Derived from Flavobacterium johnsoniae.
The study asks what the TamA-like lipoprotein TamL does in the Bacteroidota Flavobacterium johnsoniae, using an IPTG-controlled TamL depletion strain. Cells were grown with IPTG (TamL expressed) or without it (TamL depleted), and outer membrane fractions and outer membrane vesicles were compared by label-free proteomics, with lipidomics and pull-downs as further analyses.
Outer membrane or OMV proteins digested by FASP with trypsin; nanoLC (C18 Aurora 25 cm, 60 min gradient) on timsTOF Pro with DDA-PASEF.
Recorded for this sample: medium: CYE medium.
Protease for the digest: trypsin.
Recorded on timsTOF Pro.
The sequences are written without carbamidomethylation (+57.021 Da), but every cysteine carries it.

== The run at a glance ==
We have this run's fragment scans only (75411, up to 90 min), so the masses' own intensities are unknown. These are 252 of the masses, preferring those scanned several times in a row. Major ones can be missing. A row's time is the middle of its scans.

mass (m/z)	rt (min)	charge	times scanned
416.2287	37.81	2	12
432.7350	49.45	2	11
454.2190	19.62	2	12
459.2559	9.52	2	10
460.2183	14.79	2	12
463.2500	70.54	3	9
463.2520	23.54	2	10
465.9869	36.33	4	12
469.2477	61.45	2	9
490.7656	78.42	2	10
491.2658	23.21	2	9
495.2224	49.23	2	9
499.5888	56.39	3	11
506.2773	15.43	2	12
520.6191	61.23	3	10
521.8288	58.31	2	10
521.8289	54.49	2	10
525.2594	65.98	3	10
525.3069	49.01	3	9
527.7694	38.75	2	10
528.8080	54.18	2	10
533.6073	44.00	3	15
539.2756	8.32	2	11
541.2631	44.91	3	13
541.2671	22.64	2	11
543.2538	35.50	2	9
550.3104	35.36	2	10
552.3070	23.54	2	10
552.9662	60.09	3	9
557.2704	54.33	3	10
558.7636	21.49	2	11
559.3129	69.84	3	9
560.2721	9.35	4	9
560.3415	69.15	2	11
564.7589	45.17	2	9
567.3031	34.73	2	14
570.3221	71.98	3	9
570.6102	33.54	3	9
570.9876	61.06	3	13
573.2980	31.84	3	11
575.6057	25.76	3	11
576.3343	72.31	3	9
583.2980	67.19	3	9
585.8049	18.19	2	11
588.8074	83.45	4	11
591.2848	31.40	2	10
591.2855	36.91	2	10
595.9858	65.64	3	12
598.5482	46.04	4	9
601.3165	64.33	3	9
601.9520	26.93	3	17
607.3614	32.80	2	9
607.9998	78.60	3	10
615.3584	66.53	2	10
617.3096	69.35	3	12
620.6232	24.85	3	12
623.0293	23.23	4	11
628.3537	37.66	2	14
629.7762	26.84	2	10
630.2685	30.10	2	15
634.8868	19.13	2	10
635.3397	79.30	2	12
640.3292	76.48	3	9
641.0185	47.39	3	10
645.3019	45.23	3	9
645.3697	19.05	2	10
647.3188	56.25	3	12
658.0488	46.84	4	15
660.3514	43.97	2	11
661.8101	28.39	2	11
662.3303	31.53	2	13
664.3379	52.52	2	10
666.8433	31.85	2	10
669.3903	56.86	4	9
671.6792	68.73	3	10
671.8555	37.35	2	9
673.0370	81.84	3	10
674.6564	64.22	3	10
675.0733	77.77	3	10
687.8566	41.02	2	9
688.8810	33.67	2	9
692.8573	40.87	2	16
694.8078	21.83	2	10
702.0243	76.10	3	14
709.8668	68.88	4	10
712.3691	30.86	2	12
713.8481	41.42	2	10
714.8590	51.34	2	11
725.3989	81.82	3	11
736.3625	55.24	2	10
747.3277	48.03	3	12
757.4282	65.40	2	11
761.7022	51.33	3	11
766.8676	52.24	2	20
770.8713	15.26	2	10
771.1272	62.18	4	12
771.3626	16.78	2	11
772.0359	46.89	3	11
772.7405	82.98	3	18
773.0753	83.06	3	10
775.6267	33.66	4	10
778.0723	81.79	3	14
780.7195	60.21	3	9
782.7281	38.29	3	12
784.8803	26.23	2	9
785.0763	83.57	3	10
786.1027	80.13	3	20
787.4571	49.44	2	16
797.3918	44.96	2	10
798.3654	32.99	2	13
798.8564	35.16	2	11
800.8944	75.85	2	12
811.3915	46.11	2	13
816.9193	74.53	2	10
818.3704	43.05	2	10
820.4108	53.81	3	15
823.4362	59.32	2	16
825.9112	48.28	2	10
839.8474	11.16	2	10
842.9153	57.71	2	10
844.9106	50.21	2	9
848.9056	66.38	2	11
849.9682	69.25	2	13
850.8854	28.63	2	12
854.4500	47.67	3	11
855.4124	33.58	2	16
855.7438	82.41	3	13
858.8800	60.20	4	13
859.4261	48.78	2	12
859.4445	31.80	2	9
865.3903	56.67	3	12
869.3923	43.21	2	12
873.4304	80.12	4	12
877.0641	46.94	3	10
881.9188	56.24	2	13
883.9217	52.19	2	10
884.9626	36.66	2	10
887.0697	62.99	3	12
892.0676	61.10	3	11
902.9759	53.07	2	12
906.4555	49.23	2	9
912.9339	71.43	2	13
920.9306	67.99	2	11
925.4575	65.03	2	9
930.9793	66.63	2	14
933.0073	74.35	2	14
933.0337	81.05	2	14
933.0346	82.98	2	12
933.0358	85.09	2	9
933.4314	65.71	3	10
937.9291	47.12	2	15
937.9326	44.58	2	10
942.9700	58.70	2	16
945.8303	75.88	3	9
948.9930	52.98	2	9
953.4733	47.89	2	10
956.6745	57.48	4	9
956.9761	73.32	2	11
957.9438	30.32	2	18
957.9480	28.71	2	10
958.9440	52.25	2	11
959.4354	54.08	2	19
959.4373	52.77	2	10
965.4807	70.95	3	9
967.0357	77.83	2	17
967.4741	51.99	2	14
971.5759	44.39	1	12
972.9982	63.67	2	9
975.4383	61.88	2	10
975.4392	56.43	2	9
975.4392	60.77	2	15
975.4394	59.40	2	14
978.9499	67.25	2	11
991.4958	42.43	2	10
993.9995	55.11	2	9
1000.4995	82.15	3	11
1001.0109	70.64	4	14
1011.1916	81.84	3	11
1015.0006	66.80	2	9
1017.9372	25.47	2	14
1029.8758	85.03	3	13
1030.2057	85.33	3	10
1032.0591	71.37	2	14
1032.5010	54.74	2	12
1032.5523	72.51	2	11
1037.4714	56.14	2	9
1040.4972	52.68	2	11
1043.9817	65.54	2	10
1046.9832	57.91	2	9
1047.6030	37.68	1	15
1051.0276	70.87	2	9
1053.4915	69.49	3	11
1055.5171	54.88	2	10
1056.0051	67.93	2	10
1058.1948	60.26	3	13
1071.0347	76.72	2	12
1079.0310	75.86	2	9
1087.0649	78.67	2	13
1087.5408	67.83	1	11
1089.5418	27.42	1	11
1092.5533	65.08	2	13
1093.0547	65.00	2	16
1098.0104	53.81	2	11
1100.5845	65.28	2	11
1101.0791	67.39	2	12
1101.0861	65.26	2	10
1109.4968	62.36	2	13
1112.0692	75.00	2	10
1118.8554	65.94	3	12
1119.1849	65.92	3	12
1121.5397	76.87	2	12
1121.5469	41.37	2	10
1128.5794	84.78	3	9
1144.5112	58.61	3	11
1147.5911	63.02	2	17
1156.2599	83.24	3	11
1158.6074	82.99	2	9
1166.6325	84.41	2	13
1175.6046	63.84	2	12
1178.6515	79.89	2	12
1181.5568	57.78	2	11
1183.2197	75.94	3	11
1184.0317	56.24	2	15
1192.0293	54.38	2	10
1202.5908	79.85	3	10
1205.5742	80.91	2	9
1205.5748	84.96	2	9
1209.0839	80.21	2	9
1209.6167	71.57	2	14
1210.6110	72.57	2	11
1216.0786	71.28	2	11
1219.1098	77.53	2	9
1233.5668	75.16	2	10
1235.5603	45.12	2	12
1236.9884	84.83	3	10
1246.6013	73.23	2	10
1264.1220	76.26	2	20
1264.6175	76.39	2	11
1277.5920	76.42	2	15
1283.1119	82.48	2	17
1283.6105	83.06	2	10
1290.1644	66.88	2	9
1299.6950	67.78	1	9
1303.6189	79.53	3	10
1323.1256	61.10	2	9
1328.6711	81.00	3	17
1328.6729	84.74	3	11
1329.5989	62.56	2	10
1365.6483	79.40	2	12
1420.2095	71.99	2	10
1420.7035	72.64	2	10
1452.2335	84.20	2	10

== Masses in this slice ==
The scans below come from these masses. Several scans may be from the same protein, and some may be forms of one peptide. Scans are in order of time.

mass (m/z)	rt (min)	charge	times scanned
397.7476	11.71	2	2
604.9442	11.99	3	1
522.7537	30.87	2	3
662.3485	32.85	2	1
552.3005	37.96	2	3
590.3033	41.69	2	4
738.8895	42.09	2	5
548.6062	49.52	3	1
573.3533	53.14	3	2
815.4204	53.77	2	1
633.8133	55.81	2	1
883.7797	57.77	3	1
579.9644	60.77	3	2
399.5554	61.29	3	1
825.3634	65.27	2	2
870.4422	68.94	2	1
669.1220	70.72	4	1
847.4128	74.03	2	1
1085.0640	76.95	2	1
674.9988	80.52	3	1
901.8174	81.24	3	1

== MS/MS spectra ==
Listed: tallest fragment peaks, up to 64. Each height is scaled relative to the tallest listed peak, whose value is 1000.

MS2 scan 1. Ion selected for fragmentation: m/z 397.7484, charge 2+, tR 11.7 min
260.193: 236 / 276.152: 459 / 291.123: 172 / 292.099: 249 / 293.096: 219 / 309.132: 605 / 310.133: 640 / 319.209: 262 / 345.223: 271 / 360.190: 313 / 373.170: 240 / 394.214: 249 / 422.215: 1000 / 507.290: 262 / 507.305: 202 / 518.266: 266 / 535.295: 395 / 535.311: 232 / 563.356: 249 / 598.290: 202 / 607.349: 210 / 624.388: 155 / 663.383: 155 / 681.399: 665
Fragment assignments: 260.193 y2, 394.214 a4, 422.215 b4, 507.305 a5, 518.266 b5-NH3, 535.295 b5, 607.349 y5-NH3, 624.388 y5, 681.399 y6
Rank 1: IGNHIIK
Certainty: very likely, 90%
Alternatives: nothing close
Source protein: DNA 3'-5' helicase (SAMN05444388_11650, A0A1M5V8W7)

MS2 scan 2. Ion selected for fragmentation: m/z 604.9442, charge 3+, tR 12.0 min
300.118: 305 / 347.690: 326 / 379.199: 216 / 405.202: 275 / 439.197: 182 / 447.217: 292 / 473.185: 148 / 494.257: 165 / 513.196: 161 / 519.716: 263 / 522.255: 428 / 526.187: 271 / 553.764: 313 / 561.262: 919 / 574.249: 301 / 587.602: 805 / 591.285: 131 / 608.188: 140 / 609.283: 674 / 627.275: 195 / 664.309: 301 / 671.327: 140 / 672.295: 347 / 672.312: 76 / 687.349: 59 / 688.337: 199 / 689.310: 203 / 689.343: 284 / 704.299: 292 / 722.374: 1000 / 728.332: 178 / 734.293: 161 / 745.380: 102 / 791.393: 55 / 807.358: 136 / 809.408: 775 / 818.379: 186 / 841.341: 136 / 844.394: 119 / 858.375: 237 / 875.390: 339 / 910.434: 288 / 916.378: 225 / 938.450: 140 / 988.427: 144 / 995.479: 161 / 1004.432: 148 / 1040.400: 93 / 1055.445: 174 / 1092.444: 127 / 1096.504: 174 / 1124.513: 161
Fragment assignments: 405.202 b7++, 447.217 y4, 522.255 b4, 553.764 b10-H2O++, 561.262 y5, 591.285 b5-H2O, 609.283 b5, 672.295 y6-NH3, 689.310 y6, 722.374 b6, 791.393 b7-H2O, 809.408 b7, 818.379 y7, 858.375 y8-NH3, 875.390 y8, 938.450 b8, 995.479 b9, 1004.432 y9, 1124.513 b10
Rank 1: KYTESISEGEQNNDAK
Certainty: near certain, 99%
Alternatives: nothing close
Source protein: beta-glucosidase (Fjoh_1564, A5FJM2)

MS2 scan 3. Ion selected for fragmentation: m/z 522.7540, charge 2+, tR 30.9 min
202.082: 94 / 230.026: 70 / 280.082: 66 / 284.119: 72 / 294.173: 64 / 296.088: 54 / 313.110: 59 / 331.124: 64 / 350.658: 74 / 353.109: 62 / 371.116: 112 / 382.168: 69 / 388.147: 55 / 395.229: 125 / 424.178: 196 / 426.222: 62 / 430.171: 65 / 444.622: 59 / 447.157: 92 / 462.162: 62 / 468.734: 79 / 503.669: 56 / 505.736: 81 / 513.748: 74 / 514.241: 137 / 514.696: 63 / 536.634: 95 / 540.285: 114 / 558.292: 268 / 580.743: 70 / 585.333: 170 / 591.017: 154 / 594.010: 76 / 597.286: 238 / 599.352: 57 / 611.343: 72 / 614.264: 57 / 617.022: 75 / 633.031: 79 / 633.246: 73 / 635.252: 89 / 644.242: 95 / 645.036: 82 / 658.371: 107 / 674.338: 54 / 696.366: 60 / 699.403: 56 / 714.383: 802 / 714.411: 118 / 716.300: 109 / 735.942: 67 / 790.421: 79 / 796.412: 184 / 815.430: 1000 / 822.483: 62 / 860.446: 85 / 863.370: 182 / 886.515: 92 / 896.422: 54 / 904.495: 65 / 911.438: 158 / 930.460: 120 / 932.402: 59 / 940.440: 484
Fragment assignments: 202.082 a2, 331.124 b3, 371.116 b4-NH3, 388.147 b4, 395.229 y3, 513.748 p-H2O++, 514.241 p-NH3++, 540.285 y4-H2O, 558.292 y4, 633.246 b6-NH3, 696.366 y6-H2O, 714.383 y6, 815.430 y7, 930.460 y8
Rank 1: NDTGVYTFK
Certainty: near certain, 99%
Alternatives: nothing close
Source protein: Aminopeptidase N (Fjoh_1551, A5FJN6)

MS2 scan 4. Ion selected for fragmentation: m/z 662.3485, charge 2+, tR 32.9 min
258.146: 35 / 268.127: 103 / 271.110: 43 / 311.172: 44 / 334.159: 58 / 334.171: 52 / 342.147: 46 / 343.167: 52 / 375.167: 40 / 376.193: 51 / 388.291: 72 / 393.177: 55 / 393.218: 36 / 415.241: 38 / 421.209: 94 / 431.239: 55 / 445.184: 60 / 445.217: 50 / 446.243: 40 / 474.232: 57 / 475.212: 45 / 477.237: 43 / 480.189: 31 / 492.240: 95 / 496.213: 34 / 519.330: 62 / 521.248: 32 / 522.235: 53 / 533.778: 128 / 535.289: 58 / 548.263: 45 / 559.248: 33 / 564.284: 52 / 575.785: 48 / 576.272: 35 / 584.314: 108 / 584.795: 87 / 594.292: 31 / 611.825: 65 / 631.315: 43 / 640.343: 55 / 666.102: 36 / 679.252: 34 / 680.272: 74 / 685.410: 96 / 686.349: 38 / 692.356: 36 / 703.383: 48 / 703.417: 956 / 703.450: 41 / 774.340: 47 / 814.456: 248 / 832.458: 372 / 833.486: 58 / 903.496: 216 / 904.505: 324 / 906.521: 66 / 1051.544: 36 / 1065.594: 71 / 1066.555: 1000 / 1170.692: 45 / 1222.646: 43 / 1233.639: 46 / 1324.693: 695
Fragment assignments: 258.146 b3, 388.291 y3, 421.209 b4, 474.232 b5-H2O, 492.240 b5, 519.330 y4, 533.778 y9++, 611.825 y11++, 685.410 y6-H2O, 703.417 y6, 814.456 y7-H2O, 832.458 y7, 903.496 y8, 1066.555 y9, 1222.646 y11
Rank 1: TGVYAEPSMLKK
Certainty: near certain, 99%
Alternatives: nothing close
Source protein: Aminopeptidase N (Fjoh_1551, A5FJN6)

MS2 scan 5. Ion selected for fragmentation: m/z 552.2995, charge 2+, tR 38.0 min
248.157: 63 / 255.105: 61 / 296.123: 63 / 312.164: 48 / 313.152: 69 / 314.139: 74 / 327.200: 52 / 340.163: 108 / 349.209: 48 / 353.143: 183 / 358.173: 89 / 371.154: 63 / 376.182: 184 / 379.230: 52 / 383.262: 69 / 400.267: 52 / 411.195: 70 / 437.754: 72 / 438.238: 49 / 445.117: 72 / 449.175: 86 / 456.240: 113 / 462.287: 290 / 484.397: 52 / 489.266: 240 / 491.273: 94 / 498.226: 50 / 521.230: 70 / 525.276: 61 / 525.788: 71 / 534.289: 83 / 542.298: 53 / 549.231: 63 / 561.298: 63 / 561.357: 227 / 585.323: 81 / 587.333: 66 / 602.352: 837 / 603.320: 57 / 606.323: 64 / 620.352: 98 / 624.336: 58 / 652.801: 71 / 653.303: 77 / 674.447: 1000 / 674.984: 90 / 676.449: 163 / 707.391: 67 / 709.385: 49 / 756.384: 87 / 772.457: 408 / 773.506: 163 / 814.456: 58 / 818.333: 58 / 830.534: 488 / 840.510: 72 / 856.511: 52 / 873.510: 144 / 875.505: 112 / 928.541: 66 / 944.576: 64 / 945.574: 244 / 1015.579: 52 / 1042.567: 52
Fragment assignments: 358.173 y3-H2O, 371.154 b4-H2O, 376.182 y3, 489.266 y4, 585.323 y5-NH3, 602.352 y5, 772.457 y7, 873.510 y8
Rank 1: ETTGILLNDK
Certainty: near certain, 99%
Alternatives: nothing close
Source protein: Kelch repeat-containing protein (Fjoh_1953, A5FII9)

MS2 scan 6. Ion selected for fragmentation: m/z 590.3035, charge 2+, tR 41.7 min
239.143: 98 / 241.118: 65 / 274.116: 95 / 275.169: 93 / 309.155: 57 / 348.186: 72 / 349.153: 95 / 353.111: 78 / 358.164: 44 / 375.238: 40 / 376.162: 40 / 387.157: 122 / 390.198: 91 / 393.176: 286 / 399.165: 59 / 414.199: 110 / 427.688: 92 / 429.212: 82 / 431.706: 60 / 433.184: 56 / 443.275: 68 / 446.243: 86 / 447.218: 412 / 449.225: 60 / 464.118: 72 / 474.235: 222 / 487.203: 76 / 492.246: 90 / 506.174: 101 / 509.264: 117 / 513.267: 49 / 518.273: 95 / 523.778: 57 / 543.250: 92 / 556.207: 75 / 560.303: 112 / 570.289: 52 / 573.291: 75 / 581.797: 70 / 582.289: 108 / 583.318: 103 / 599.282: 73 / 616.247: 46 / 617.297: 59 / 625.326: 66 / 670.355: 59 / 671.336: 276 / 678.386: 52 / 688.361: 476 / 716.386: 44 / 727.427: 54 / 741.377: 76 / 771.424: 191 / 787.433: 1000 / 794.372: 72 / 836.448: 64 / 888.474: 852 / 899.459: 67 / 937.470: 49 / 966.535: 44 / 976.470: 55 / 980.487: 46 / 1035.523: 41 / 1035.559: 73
Fragment assignments: 274.116 b3-H2O, 275.169 y2, 390.198 y3, 393.176 b4, 414.199 internal QIGD, 429.212 y4-H2O, 447.218 y4, 474.235 b5-H2O, 492.246 b5, 509.264 y9-H2O++, 518.273 y9++, 560.303 y5, 581.797 p-NH3++, 670.355 y6-H2O, 671.336 y6-NH3, 688.361 y6, 787.433 y7, 888.474 y8, 1035.559 y9
Rank 1: GSFTVQIGDQK
Certainty: near certain, 99%
Alternatives: nothing close
Source protein: beta-glucosidase (Fjoh_1564, A5FJM2)

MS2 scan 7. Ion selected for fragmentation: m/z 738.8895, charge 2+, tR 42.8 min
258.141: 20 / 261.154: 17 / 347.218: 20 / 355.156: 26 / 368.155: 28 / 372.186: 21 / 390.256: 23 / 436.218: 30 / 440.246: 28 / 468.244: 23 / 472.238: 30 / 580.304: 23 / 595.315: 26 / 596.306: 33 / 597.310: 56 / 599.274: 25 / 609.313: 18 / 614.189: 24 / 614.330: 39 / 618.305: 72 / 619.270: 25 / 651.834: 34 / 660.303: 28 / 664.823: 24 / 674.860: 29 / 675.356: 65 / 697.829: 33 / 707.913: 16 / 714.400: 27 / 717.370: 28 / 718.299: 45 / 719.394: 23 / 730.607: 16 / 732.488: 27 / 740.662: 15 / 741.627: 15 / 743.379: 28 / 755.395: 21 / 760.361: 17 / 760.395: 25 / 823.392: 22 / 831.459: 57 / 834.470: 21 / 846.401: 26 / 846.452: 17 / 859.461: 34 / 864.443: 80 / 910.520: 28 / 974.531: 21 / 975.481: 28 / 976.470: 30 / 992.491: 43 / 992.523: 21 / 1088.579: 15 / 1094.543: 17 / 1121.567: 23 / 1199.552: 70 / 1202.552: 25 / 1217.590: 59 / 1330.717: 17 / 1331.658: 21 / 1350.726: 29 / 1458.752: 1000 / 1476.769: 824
Fragment assignments: 355.156 b3-NH3, 372.186 b3, 468.244 b4-NH3, 595.315 b5-H2O, 596.306 b5-NH3, 618.305 y5, 674.860 y11++, 717.370 y6, 743.379 b6-NH3, 760.395 b6, 859.461 b7, 864.443 y7, 975.481 y8-NH3, 992.491 y8, 1199.552 b10-H2O, 1217.590 b10, 1331.658 y11-NH3, 1476.769 p
Rank 1: QKDLQFVNEDLK
Certainty: near certain, 99%
Alternatives: nothing close
Source protein: beta-glucosidase (Fjoh_1564, A5FJM2)

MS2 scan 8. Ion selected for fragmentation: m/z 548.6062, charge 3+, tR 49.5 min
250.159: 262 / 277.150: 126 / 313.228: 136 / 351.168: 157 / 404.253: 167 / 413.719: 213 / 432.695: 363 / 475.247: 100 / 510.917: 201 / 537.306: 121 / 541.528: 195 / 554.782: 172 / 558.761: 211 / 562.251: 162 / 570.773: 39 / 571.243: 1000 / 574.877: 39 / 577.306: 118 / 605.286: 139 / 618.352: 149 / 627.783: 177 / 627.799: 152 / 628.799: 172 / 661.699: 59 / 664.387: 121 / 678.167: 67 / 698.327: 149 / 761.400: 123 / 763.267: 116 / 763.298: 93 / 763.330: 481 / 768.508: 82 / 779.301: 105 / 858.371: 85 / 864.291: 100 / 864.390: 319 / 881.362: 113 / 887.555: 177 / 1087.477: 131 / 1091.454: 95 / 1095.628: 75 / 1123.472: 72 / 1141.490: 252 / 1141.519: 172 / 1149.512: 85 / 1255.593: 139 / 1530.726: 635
Fragment assignments: 277.150 b2, 432.695 y7++, 562.251 y10-H2O++, 571.243 y10++, 627.799 y11++, 763.330 y6, 864.390 y7, 1123.472 y10-H2O, 1141.490 y10, 1530.726 y13
Rank 1: LYIIGGYTHNDYSK
Certainty: very likely, 90%
Alternatives: nothing close
Source protein: Kelch repeat-containing protein (Fjoh_1953, A5FII9)

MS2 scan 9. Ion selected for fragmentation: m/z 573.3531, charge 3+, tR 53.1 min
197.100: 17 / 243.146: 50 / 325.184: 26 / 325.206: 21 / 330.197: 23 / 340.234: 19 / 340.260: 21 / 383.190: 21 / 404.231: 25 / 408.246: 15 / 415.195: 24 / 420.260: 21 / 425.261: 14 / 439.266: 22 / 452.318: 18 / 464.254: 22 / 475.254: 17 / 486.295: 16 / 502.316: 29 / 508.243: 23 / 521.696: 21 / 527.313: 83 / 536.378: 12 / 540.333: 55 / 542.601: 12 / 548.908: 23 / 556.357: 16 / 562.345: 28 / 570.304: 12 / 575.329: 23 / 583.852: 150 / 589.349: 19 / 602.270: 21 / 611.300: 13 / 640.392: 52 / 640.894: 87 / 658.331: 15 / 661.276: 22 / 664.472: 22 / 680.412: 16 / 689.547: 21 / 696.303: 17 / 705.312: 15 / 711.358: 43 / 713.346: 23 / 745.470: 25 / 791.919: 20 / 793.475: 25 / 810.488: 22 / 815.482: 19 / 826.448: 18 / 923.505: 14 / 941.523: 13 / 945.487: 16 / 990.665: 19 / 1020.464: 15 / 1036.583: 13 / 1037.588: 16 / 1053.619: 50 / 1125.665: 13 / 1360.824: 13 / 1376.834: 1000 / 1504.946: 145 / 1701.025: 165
Fragment assignments: 243.146 internal NK, 325.184 b3-NH3, 340.260 internal IIL, 439.266 b4, 502.316 y13+++, 527.313 y9++, 536.378 internal PIILV, 540.333 y14+++, 575.329 y10-NH3++, 583.852 y10++, 640.392 y11++, 680.412 y12-NH3++, 711.358 y6-NH3, 923.505 y8-NH3, 990.665 b9, 1036.583 y9-NH3, 1037.588 y9-NH3 isotope, 1053.619 y9, 1376.834 y12, 1504.946 y13
Rank 1: VNKPIILVLNEGRPR
Certainty: very likely, 90%
Alternatives: nothing close
Source protein: beta-glucosidase (Fjoh_1564, A5FJM2)

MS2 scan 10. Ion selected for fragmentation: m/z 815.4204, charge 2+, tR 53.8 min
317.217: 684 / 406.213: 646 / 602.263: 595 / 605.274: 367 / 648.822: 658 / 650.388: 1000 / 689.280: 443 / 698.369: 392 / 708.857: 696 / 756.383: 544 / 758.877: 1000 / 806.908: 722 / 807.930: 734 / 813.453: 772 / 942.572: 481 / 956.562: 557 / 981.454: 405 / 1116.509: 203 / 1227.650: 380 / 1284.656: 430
Fragment assignments: 317.217 y3, 605.274 b11-NH3++, 650.388 y6, 689.280 b7, 758.877 y14++, 806.908 p-NH3++, 813.453 y7, 1227.650 y11, 1284.656 y12
Rank 1: LTMGDGNKYFVSVAK
Certainty: near certain, 99%
Alternatives: nothing close
Source protein: Uncharacterized protein (SAMN05444388_102622, A0A1M5JNG4)

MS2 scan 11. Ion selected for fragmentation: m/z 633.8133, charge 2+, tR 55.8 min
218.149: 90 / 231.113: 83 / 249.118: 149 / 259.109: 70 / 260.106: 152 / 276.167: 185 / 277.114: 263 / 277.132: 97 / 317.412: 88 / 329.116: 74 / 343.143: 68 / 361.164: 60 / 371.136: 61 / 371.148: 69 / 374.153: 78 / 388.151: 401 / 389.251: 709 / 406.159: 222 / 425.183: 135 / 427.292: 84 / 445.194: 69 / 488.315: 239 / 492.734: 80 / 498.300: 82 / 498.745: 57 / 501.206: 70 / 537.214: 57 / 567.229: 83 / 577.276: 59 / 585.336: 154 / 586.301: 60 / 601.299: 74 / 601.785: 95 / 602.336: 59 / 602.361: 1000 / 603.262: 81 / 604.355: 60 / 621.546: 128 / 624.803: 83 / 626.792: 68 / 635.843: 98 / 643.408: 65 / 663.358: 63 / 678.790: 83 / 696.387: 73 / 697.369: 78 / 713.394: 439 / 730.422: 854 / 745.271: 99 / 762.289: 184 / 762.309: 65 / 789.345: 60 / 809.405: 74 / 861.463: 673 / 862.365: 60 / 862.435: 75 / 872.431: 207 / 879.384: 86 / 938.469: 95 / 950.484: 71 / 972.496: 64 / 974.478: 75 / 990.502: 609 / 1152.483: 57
Fragment assignments: 249.118 a2, 259.109 b2-H2O, 260.106 internal MQ, 276.167 y2, 277.114 b2, 388.151 b3-H2O, 389.251 y3, 406.159 b3, 488.315 y4, 585.336 y5-NH3, 602.361 y5, 624.803 p-H2O++, 713.394 y6-NH3, 730.422 y6, 762.289 b6-NH3, 861.463 y7, 972.496 y8-H2O, 990.502 y8
Rank 1: EFEMQNVITR
Certainty: near certain, 99%
Alternatives: nothing close
Source protein: Aminopeptidase N (Fjoh_1551, A5FJN6)

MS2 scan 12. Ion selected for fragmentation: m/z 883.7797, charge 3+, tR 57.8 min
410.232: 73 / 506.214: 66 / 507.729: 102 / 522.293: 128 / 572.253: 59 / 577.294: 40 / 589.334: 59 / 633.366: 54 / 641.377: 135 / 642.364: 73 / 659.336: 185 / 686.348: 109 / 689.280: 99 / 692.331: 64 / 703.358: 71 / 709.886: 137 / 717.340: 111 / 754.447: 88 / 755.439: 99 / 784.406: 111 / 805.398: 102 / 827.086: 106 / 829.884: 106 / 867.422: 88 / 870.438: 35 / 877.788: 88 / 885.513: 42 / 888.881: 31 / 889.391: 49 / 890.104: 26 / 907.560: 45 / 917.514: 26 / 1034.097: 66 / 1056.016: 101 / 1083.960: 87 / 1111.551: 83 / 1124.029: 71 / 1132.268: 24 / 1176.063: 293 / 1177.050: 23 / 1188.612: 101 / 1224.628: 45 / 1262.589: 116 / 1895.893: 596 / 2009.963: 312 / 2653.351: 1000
Fragment assignments: 659.336 y11++, 686.348 y6-NH3, 703.358 y6, 754.447 b7, 827.086 y22+++, 877.788 p-H2O+++, 917.514 b8, 1111.551 y20++, 1176.063 y21++, 1895.893 y17
Rank 1: LGKENVLYTAGADLEKEDDAEIQK
Certainty: very likely, 90%
Alternatives: nothing close
Source protein: beta-glucosidase (Fjoh_1564, A5FJM2)

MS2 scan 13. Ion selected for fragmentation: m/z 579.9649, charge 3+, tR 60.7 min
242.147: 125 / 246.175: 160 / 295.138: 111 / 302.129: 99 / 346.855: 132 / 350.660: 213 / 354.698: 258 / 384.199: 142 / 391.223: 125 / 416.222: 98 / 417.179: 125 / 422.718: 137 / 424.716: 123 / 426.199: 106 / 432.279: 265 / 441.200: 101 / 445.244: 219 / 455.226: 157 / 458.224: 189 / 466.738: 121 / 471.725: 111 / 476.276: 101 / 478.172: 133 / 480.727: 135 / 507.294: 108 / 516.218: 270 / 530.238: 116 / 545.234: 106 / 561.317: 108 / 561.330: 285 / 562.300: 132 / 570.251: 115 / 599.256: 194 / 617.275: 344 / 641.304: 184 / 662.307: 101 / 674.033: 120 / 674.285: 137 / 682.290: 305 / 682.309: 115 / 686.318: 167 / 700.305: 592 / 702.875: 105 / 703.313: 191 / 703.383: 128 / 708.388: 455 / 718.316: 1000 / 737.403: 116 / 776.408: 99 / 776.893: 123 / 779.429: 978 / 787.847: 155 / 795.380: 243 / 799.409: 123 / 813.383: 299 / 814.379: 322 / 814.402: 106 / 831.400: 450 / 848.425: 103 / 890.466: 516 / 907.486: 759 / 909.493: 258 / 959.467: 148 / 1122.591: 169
Fragment assignments: 350.660 b7-H2O++, 354.698 y6++, 432.279 y4, 445.244 y8-H2O++, 471.725 b9-NH3++, 516.218 b5, 561.317 y10++, 561.330 y5, 599.256 b6-H2O, 617.275 b6, 700.305 b7-H2O, 708.388 y6, 718.316 b7, 779.429 y7, 813.383 b8-H2O, 831.400 b8, 890.466 y8-NH3, 907.486 y8, 959.467 b9
Rank 1: SGYHATTIQAFESVVK
Certainty: near certain, 99%
Alternatives: nothing close
Source protein: Aminopeptidase N (Fjoh_1551, A5FJN6)

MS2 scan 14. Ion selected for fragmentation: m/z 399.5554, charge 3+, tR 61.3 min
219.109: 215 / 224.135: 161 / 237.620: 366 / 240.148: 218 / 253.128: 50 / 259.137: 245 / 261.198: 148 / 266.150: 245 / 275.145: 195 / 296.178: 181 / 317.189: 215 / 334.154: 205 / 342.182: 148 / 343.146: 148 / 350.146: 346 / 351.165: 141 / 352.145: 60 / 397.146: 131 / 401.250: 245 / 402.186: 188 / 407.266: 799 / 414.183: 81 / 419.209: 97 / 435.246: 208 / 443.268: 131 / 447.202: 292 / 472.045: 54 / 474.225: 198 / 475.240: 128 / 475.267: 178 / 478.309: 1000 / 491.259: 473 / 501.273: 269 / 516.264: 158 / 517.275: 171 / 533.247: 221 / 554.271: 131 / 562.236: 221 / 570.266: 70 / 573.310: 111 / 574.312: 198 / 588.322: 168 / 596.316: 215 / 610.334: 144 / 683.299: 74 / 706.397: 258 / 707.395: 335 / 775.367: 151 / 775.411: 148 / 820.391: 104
Fragment assignments: 237.620 b4-NH3++, 343.146 internal NPM, 407.266 y3, 414.183 internal NPMA, 474.225 b4-NH3, 478.309 y4, 491.259 b4, 588.322 b5, 706.397 y6
Rank 1: TFKNPMAFLK
Certainty: very likely, 90%
Alternatives: nothing close
Source protein: Lipoprotein (SAMN05444388_10516, A0A1M7BZZ2)

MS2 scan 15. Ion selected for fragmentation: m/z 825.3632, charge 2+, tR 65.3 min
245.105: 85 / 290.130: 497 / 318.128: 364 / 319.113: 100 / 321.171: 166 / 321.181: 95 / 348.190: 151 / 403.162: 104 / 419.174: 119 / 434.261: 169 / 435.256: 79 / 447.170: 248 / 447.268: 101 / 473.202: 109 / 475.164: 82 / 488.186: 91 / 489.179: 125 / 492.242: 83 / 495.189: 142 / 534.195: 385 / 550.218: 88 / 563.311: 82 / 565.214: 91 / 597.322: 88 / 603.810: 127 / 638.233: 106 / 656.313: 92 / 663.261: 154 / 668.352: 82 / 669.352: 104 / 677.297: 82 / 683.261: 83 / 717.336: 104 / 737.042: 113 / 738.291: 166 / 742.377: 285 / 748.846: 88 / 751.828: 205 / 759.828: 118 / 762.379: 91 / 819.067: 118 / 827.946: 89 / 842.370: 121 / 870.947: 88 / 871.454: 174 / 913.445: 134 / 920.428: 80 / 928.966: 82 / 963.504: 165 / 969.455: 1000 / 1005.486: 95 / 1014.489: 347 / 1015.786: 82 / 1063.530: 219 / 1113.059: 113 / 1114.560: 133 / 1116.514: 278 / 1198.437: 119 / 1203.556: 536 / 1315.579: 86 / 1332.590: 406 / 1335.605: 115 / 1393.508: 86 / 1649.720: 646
Fragment assignments: 290.130 a2, 318.128 b2, 321.181 y3, 348.190 internal AYL, 403.162 internal WES, 419.174 a3, 434.261 y4, 447.170 b3, 534.195 b4, 597.322 y5, 663.261 b5-H2O, 668.352 y6, 738.291 b6, 759.828 y13++, 969.455 y9, 1116.514 y10, 1198.437 b10-H2O, 1203.556 y11, 1315.579 y12-NH3, 1332.590 y12, 1649.720 p
Rank 1: MWESFGEDAYLSSK
Certainty: near certain, 99%
Alternatives: nothing close
Source protein: beta-glucosidase (Fjoh_1564, A5FJM2)

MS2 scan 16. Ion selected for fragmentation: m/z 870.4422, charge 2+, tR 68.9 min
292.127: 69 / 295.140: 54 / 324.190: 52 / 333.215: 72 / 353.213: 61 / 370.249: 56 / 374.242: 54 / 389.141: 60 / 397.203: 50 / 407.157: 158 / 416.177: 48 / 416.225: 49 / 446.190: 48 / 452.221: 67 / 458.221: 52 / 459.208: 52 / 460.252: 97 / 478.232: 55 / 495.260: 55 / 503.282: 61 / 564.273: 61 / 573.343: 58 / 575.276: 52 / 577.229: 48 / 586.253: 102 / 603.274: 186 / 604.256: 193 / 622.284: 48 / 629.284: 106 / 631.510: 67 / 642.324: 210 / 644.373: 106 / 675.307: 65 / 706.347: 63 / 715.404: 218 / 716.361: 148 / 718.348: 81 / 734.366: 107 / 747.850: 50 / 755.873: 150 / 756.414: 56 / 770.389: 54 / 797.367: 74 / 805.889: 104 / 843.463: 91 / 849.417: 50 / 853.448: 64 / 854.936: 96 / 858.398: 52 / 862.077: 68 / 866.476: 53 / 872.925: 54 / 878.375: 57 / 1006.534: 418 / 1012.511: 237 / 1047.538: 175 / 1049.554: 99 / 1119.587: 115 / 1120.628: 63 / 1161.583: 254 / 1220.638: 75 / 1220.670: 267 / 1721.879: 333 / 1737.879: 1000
Fragment assignments: 292.127 b2, 389.141 b3-H2O, 407.157 b3, 460.252 y5, 495.260 y10-NH3++, 573.343 y6, 603.274 b5-H2O, 604.256 b5-NH3, 644.373 y7, 715.404 y8, 716.361 b6-H2O, 734.366 b6, 843.463 y9, 1006.534 y10, 1220.670 y12
Rank 1: QYDLTIYQAAINAGAK
Certainty: very likely, 90%
Alternatives: nothing close
Source protein: beta-glucosidase (Fjoh_1564, A5FJM2)

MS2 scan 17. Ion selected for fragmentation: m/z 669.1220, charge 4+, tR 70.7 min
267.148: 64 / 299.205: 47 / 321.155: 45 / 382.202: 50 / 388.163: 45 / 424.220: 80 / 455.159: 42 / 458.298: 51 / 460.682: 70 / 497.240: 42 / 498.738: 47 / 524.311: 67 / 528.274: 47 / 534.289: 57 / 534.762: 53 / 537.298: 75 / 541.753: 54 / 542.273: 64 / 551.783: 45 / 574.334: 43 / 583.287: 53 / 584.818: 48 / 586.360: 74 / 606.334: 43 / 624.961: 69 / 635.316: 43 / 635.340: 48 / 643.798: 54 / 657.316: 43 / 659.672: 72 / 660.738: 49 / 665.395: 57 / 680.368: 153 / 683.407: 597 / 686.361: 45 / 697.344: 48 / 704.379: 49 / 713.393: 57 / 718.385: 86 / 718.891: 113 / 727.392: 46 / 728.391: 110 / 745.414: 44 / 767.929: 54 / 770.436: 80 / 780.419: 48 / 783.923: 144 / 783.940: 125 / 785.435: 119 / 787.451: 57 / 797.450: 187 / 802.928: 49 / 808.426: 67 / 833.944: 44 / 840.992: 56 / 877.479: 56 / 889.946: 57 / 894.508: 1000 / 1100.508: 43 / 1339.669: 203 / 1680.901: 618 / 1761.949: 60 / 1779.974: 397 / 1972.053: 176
Fragment assignments: 424.220 internal PGAPT, 458.298 y4, 586.360 y6, 665.395 y7-H2O, 683.407 y7, 718.385 b13-H2O++, 718.891 b13-H2O++ isotope, 727.392 b13++, 780.419 y8-NH3, 783.940 b14++, 787.451 y16-NH3++, 797.450 y8, 877.479 y9-NH3, 894.508 y9, 1680.901 b15, 1761.949 b16-H2O, 1779.974 b16
Rank 1: LKQGIQDYHIGSILNVPNPGAPTLK
Certainty: very likely, 90%
Alternatives: nothing close
Source protein: beta-glucosidase (Fjoh_1564, A5FJM2)

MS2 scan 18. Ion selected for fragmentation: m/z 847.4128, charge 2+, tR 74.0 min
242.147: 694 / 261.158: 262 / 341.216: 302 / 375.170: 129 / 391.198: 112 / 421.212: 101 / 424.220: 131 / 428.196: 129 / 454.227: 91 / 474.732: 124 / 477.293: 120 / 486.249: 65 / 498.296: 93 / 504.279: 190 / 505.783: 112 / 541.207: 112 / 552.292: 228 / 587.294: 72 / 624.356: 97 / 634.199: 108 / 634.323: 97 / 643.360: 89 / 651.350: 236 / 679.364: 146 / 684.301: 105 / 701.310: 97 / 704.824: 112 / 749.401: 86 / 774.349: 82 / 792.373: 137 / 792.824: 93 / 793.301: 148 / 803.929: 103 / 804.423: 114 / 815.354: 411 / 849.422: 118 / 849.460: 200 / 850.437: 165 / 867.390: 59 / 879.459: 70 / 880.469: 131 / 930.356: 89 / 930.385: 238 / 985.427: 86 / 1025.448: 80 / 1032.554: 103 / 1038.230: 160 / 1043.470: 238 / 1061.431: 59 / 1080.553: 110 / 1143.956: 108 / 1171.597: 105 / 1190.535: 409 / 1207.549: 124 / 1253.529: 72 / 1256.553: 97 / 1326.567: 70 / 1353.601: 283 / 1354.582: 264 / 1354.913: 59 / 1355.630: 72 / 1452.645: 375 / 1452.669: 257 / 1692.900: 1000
Fragment assignments: 242.147 b2, 341.216 b3, 391.198 internal QVY, 424.220 internal YFI, 504.279 b4, 634.323 b5-NH3, 651.350 b5, 701.310 y5, 815.354 y6, 879.459 b7, 930.385 y7, 1025.448 y8-H2O, 1043.470 y8, 1190.535 y9, 1353.601 y10, 1452.669 y11
Rank 1: IQVYFIDNDEYFK
Certainty: near certain, 99%
Alternatives: nothing close
Source protein: starch synthase (SAMN05444388_10816, A0A1M5R6K8)

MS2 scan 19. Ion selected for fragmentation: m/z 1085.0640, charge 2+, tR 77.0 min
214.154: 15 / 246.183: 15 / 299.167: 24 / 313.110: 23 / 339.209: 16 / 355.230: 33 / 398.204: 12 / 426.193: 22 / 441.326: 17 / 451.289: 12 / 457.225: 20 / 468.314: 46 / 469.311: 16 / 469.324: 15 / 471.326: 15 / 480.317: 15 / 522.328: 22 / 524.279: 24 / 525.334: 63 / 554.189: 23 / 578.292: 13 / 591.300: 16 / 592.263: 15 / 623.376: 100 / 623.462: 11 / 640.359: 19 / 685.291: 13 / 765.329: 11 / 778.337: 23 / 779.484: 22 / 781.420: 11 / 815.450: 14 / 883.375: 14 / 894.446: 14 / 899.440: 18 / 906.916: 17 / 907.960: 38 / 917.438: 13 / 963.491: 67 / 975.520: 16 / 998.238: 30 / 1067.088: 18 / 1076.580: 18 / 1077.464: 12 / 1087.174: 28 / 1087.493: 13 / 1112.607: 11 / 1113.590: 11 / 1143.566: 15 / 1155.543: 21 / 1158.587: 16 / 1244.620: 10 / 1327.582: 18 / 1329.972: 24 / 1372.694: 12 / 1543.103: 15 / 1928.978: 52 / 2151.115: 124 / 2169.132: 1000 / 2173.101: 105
Fragment assignments: 214.154 a2, 246.183 y2, 355.230 b3, 451.289 b4-NH3, 468.314 b4, 522.328 y4, 525.334 b5, 623.376 y5, 640.359 b6, 781.420 b8-NH3, 899.440 y17-NH3++, 907.960 y17++, 1112.607 y10, 1158.587 b11, 2169.132 p
Rank 1: QLILGN(deam)GTMQTTMGVTYLVK
Certainty: likely, 80%
Alternatives: something unlisted [long shot, 20%]
Source protein: Lipoprotein (SAMN05444388_10516, A0A1M7BZZ2), if the peptide is right

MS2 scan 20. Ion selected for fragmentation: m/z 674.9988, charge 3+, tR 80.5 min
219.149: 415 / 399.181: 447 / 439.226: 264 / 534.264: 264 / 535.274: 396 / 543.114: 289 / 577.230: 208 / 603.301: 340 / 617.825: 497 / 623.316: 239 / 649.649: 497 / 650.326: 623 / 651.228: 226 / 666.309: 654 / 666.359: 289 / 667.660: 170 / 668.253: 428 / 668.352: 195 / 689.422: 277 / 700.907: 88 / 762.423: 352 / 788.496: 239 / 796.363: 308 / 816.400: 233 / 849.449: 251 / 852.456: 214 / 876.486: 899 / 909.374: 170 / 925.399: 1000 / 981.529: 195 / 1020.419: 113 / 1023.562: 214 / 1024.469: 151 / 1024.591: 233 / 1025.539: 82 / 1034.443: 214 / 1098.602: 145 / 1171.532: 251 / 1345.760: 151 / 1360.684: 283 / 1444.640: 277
Fragment assignments: 534.264 y4, 796.363 y6, 852.456 b9, 925.399 y7, 981.529 b10-H2O, 1024.469 y8, 1098.602 b11, 1171.532 y9
Rank 1: ALPQAVANSFVEMMQMQK
Certainty: very likely, 90%
Alternatives: nothing close
Source protein: N-succinylornithine carbamoyltransferase (argF', A0A1M5MEM3)

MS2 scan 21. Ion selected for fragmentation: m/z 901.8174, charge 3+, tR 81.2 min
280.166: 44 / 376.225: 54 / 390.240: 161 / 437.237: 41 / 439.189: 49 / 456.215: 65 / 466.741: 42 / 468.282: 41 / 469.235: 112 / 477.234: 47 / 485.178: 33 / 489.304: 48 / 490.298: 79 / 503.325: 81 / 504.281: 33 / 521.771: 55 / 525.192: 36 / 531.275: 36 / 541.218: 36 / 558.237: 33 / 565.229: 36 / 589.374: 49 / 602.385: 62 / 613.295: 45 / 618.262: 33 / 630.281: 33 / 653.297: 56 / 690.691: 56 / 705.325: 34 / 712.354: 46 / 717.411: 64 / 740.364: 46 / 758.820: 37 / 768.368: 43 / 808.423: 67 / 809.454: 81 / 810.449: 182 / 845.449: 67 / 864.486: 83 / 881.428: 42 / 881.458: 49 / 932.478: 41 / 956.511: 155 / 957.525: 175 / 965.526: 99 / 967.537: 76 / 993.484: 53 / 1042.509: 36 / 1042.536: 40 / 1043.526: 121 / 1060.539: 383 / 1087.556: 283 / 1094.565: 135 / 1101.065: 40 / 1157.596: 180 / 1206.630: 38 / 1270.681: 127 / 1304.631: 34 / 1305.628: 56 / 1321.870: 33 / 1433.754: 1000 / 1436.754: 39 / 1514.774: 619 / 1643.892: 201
Fragment assignments: 376.225 y3, 390.240 b3, 437.237 internal PLPE, 477.234 internal TFDL, 489.304 y4, 503.325 b4, 602.385 y5, 717.411 y6, 845.449 b8, 864.486 y7, 932.478 b9, 965.526 y8, 1042.536 b10-H2O, 1043.526 b10-NH3, 1060.539 b10, 1094.565 y9, 1101.065 y20++, 1157.596 b11, 1270.681 b12, 1433.754 y12, 1643.892 y14
Rank 1: IYLIGGNNSQPLPEIETFDLITQK
Certainty: near certain, 99%
Alternatives: nothing close
Source protein: Kelch repeat-containing protein (Fjoh_1953, A5FII9)

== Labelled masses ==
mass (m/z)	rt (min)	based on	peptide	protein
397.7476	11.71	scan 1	IGNHIIK	DNA 3'-5' helicase (A0A1M5V8W7)
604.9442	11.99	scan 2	KYTESISEGEQNNDAK	beta-glucosidase (A5FJM2)
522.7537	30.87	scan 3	NDTGVYTFK	Aminopeptidase N (A5FJN6)
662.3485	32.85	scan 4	TGVYAEPSMLKK	Aminopeptidase N (A5FJN6)
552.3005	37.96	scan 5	ETTGILLNDK	Kelch repeat-containing protein (A5FII9)
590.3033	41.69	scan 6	GSFTVQIGDQK	beta-glucosidase (A5FJM2)
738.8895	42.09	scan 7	QKDLQFVNEDLK	beta-glucosidase (A5FJM2)
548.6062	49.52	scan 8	LYIIGGYTHNDYSK	Kelch repeat-containing protein (A5FII9)
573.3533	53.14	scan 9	VNKPIILVLNEGRPR	beta-glucosidase (A5FJM2)
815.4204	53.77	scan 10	LTMGDGNKYFVSVAK	Uncharacterized protein (A0A1M5JNG4)
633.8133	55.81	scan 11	EFEMQNVITR	Aminopeptidase N (A5FJN6)
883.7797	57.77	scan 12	LGKENVLYTAGADLEKEDDAEIQK	beta-glucosidase (A5FJM2)
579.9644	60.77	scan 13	SGYHATTIQAFESVVK	Aminopeptidase N (A5FJN6)
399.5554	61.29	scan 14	TFKNPMAFLK	Lipoprotein (A0A1M7BZZ2)
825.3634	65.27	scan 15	MWESFGEDAYLSSK	beta-glucosidase (A5FJM2)
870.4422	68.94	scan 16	QYDLTIYQAAINAGAK	beta-glucosidase (A5FJM2)
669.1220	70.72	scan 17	LKQGIQDYHIGSILNVPNPGAPTLK	beta-glucosidase (A5FJM2)
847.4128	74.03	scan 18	IQVYFIDNDEYFK	starch synthase (A0A1M5R6K8)
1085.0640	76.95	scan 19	QLILGN(deam)GTMQTTMGVTYLVK (uncertain)	Lipoprotein (A0A1M7BZZ2), if the peptide is right
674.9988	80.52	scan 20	ALPQAVANSFVEMMQMQK	argF'
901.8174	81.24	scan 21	IYLIGGNNSQPLPEIETFDLITQK	Kelch repeat-containing protein (A5FII9)

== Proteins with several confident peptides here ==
- Scans 2, 6, 7, 9, 12, 15, 16 and 17: 8 peptides of beta-glucosidase (Fjoh_1564, A5FJM2). These scans cover residues 71-95, 186-199, 251-266, 471-494, 540-554, 611-626, 722-733 and 739-749 of its 755 residues.
- Scans 3, 4, 11 and 13: 4 peptides of Aminopeptidase N (Fjoh_1551, A5FJN6). These scans cover residues 199-207, 233-244, 352-361 and 600-615 of its 615 residues.
- Scans 5, 8 and 21: 3 peptides of Kelch repeat-containing protein (Fjoh_1953, A5FII9). These scans cover residues 317-350 and 412-425 of its 460 residues.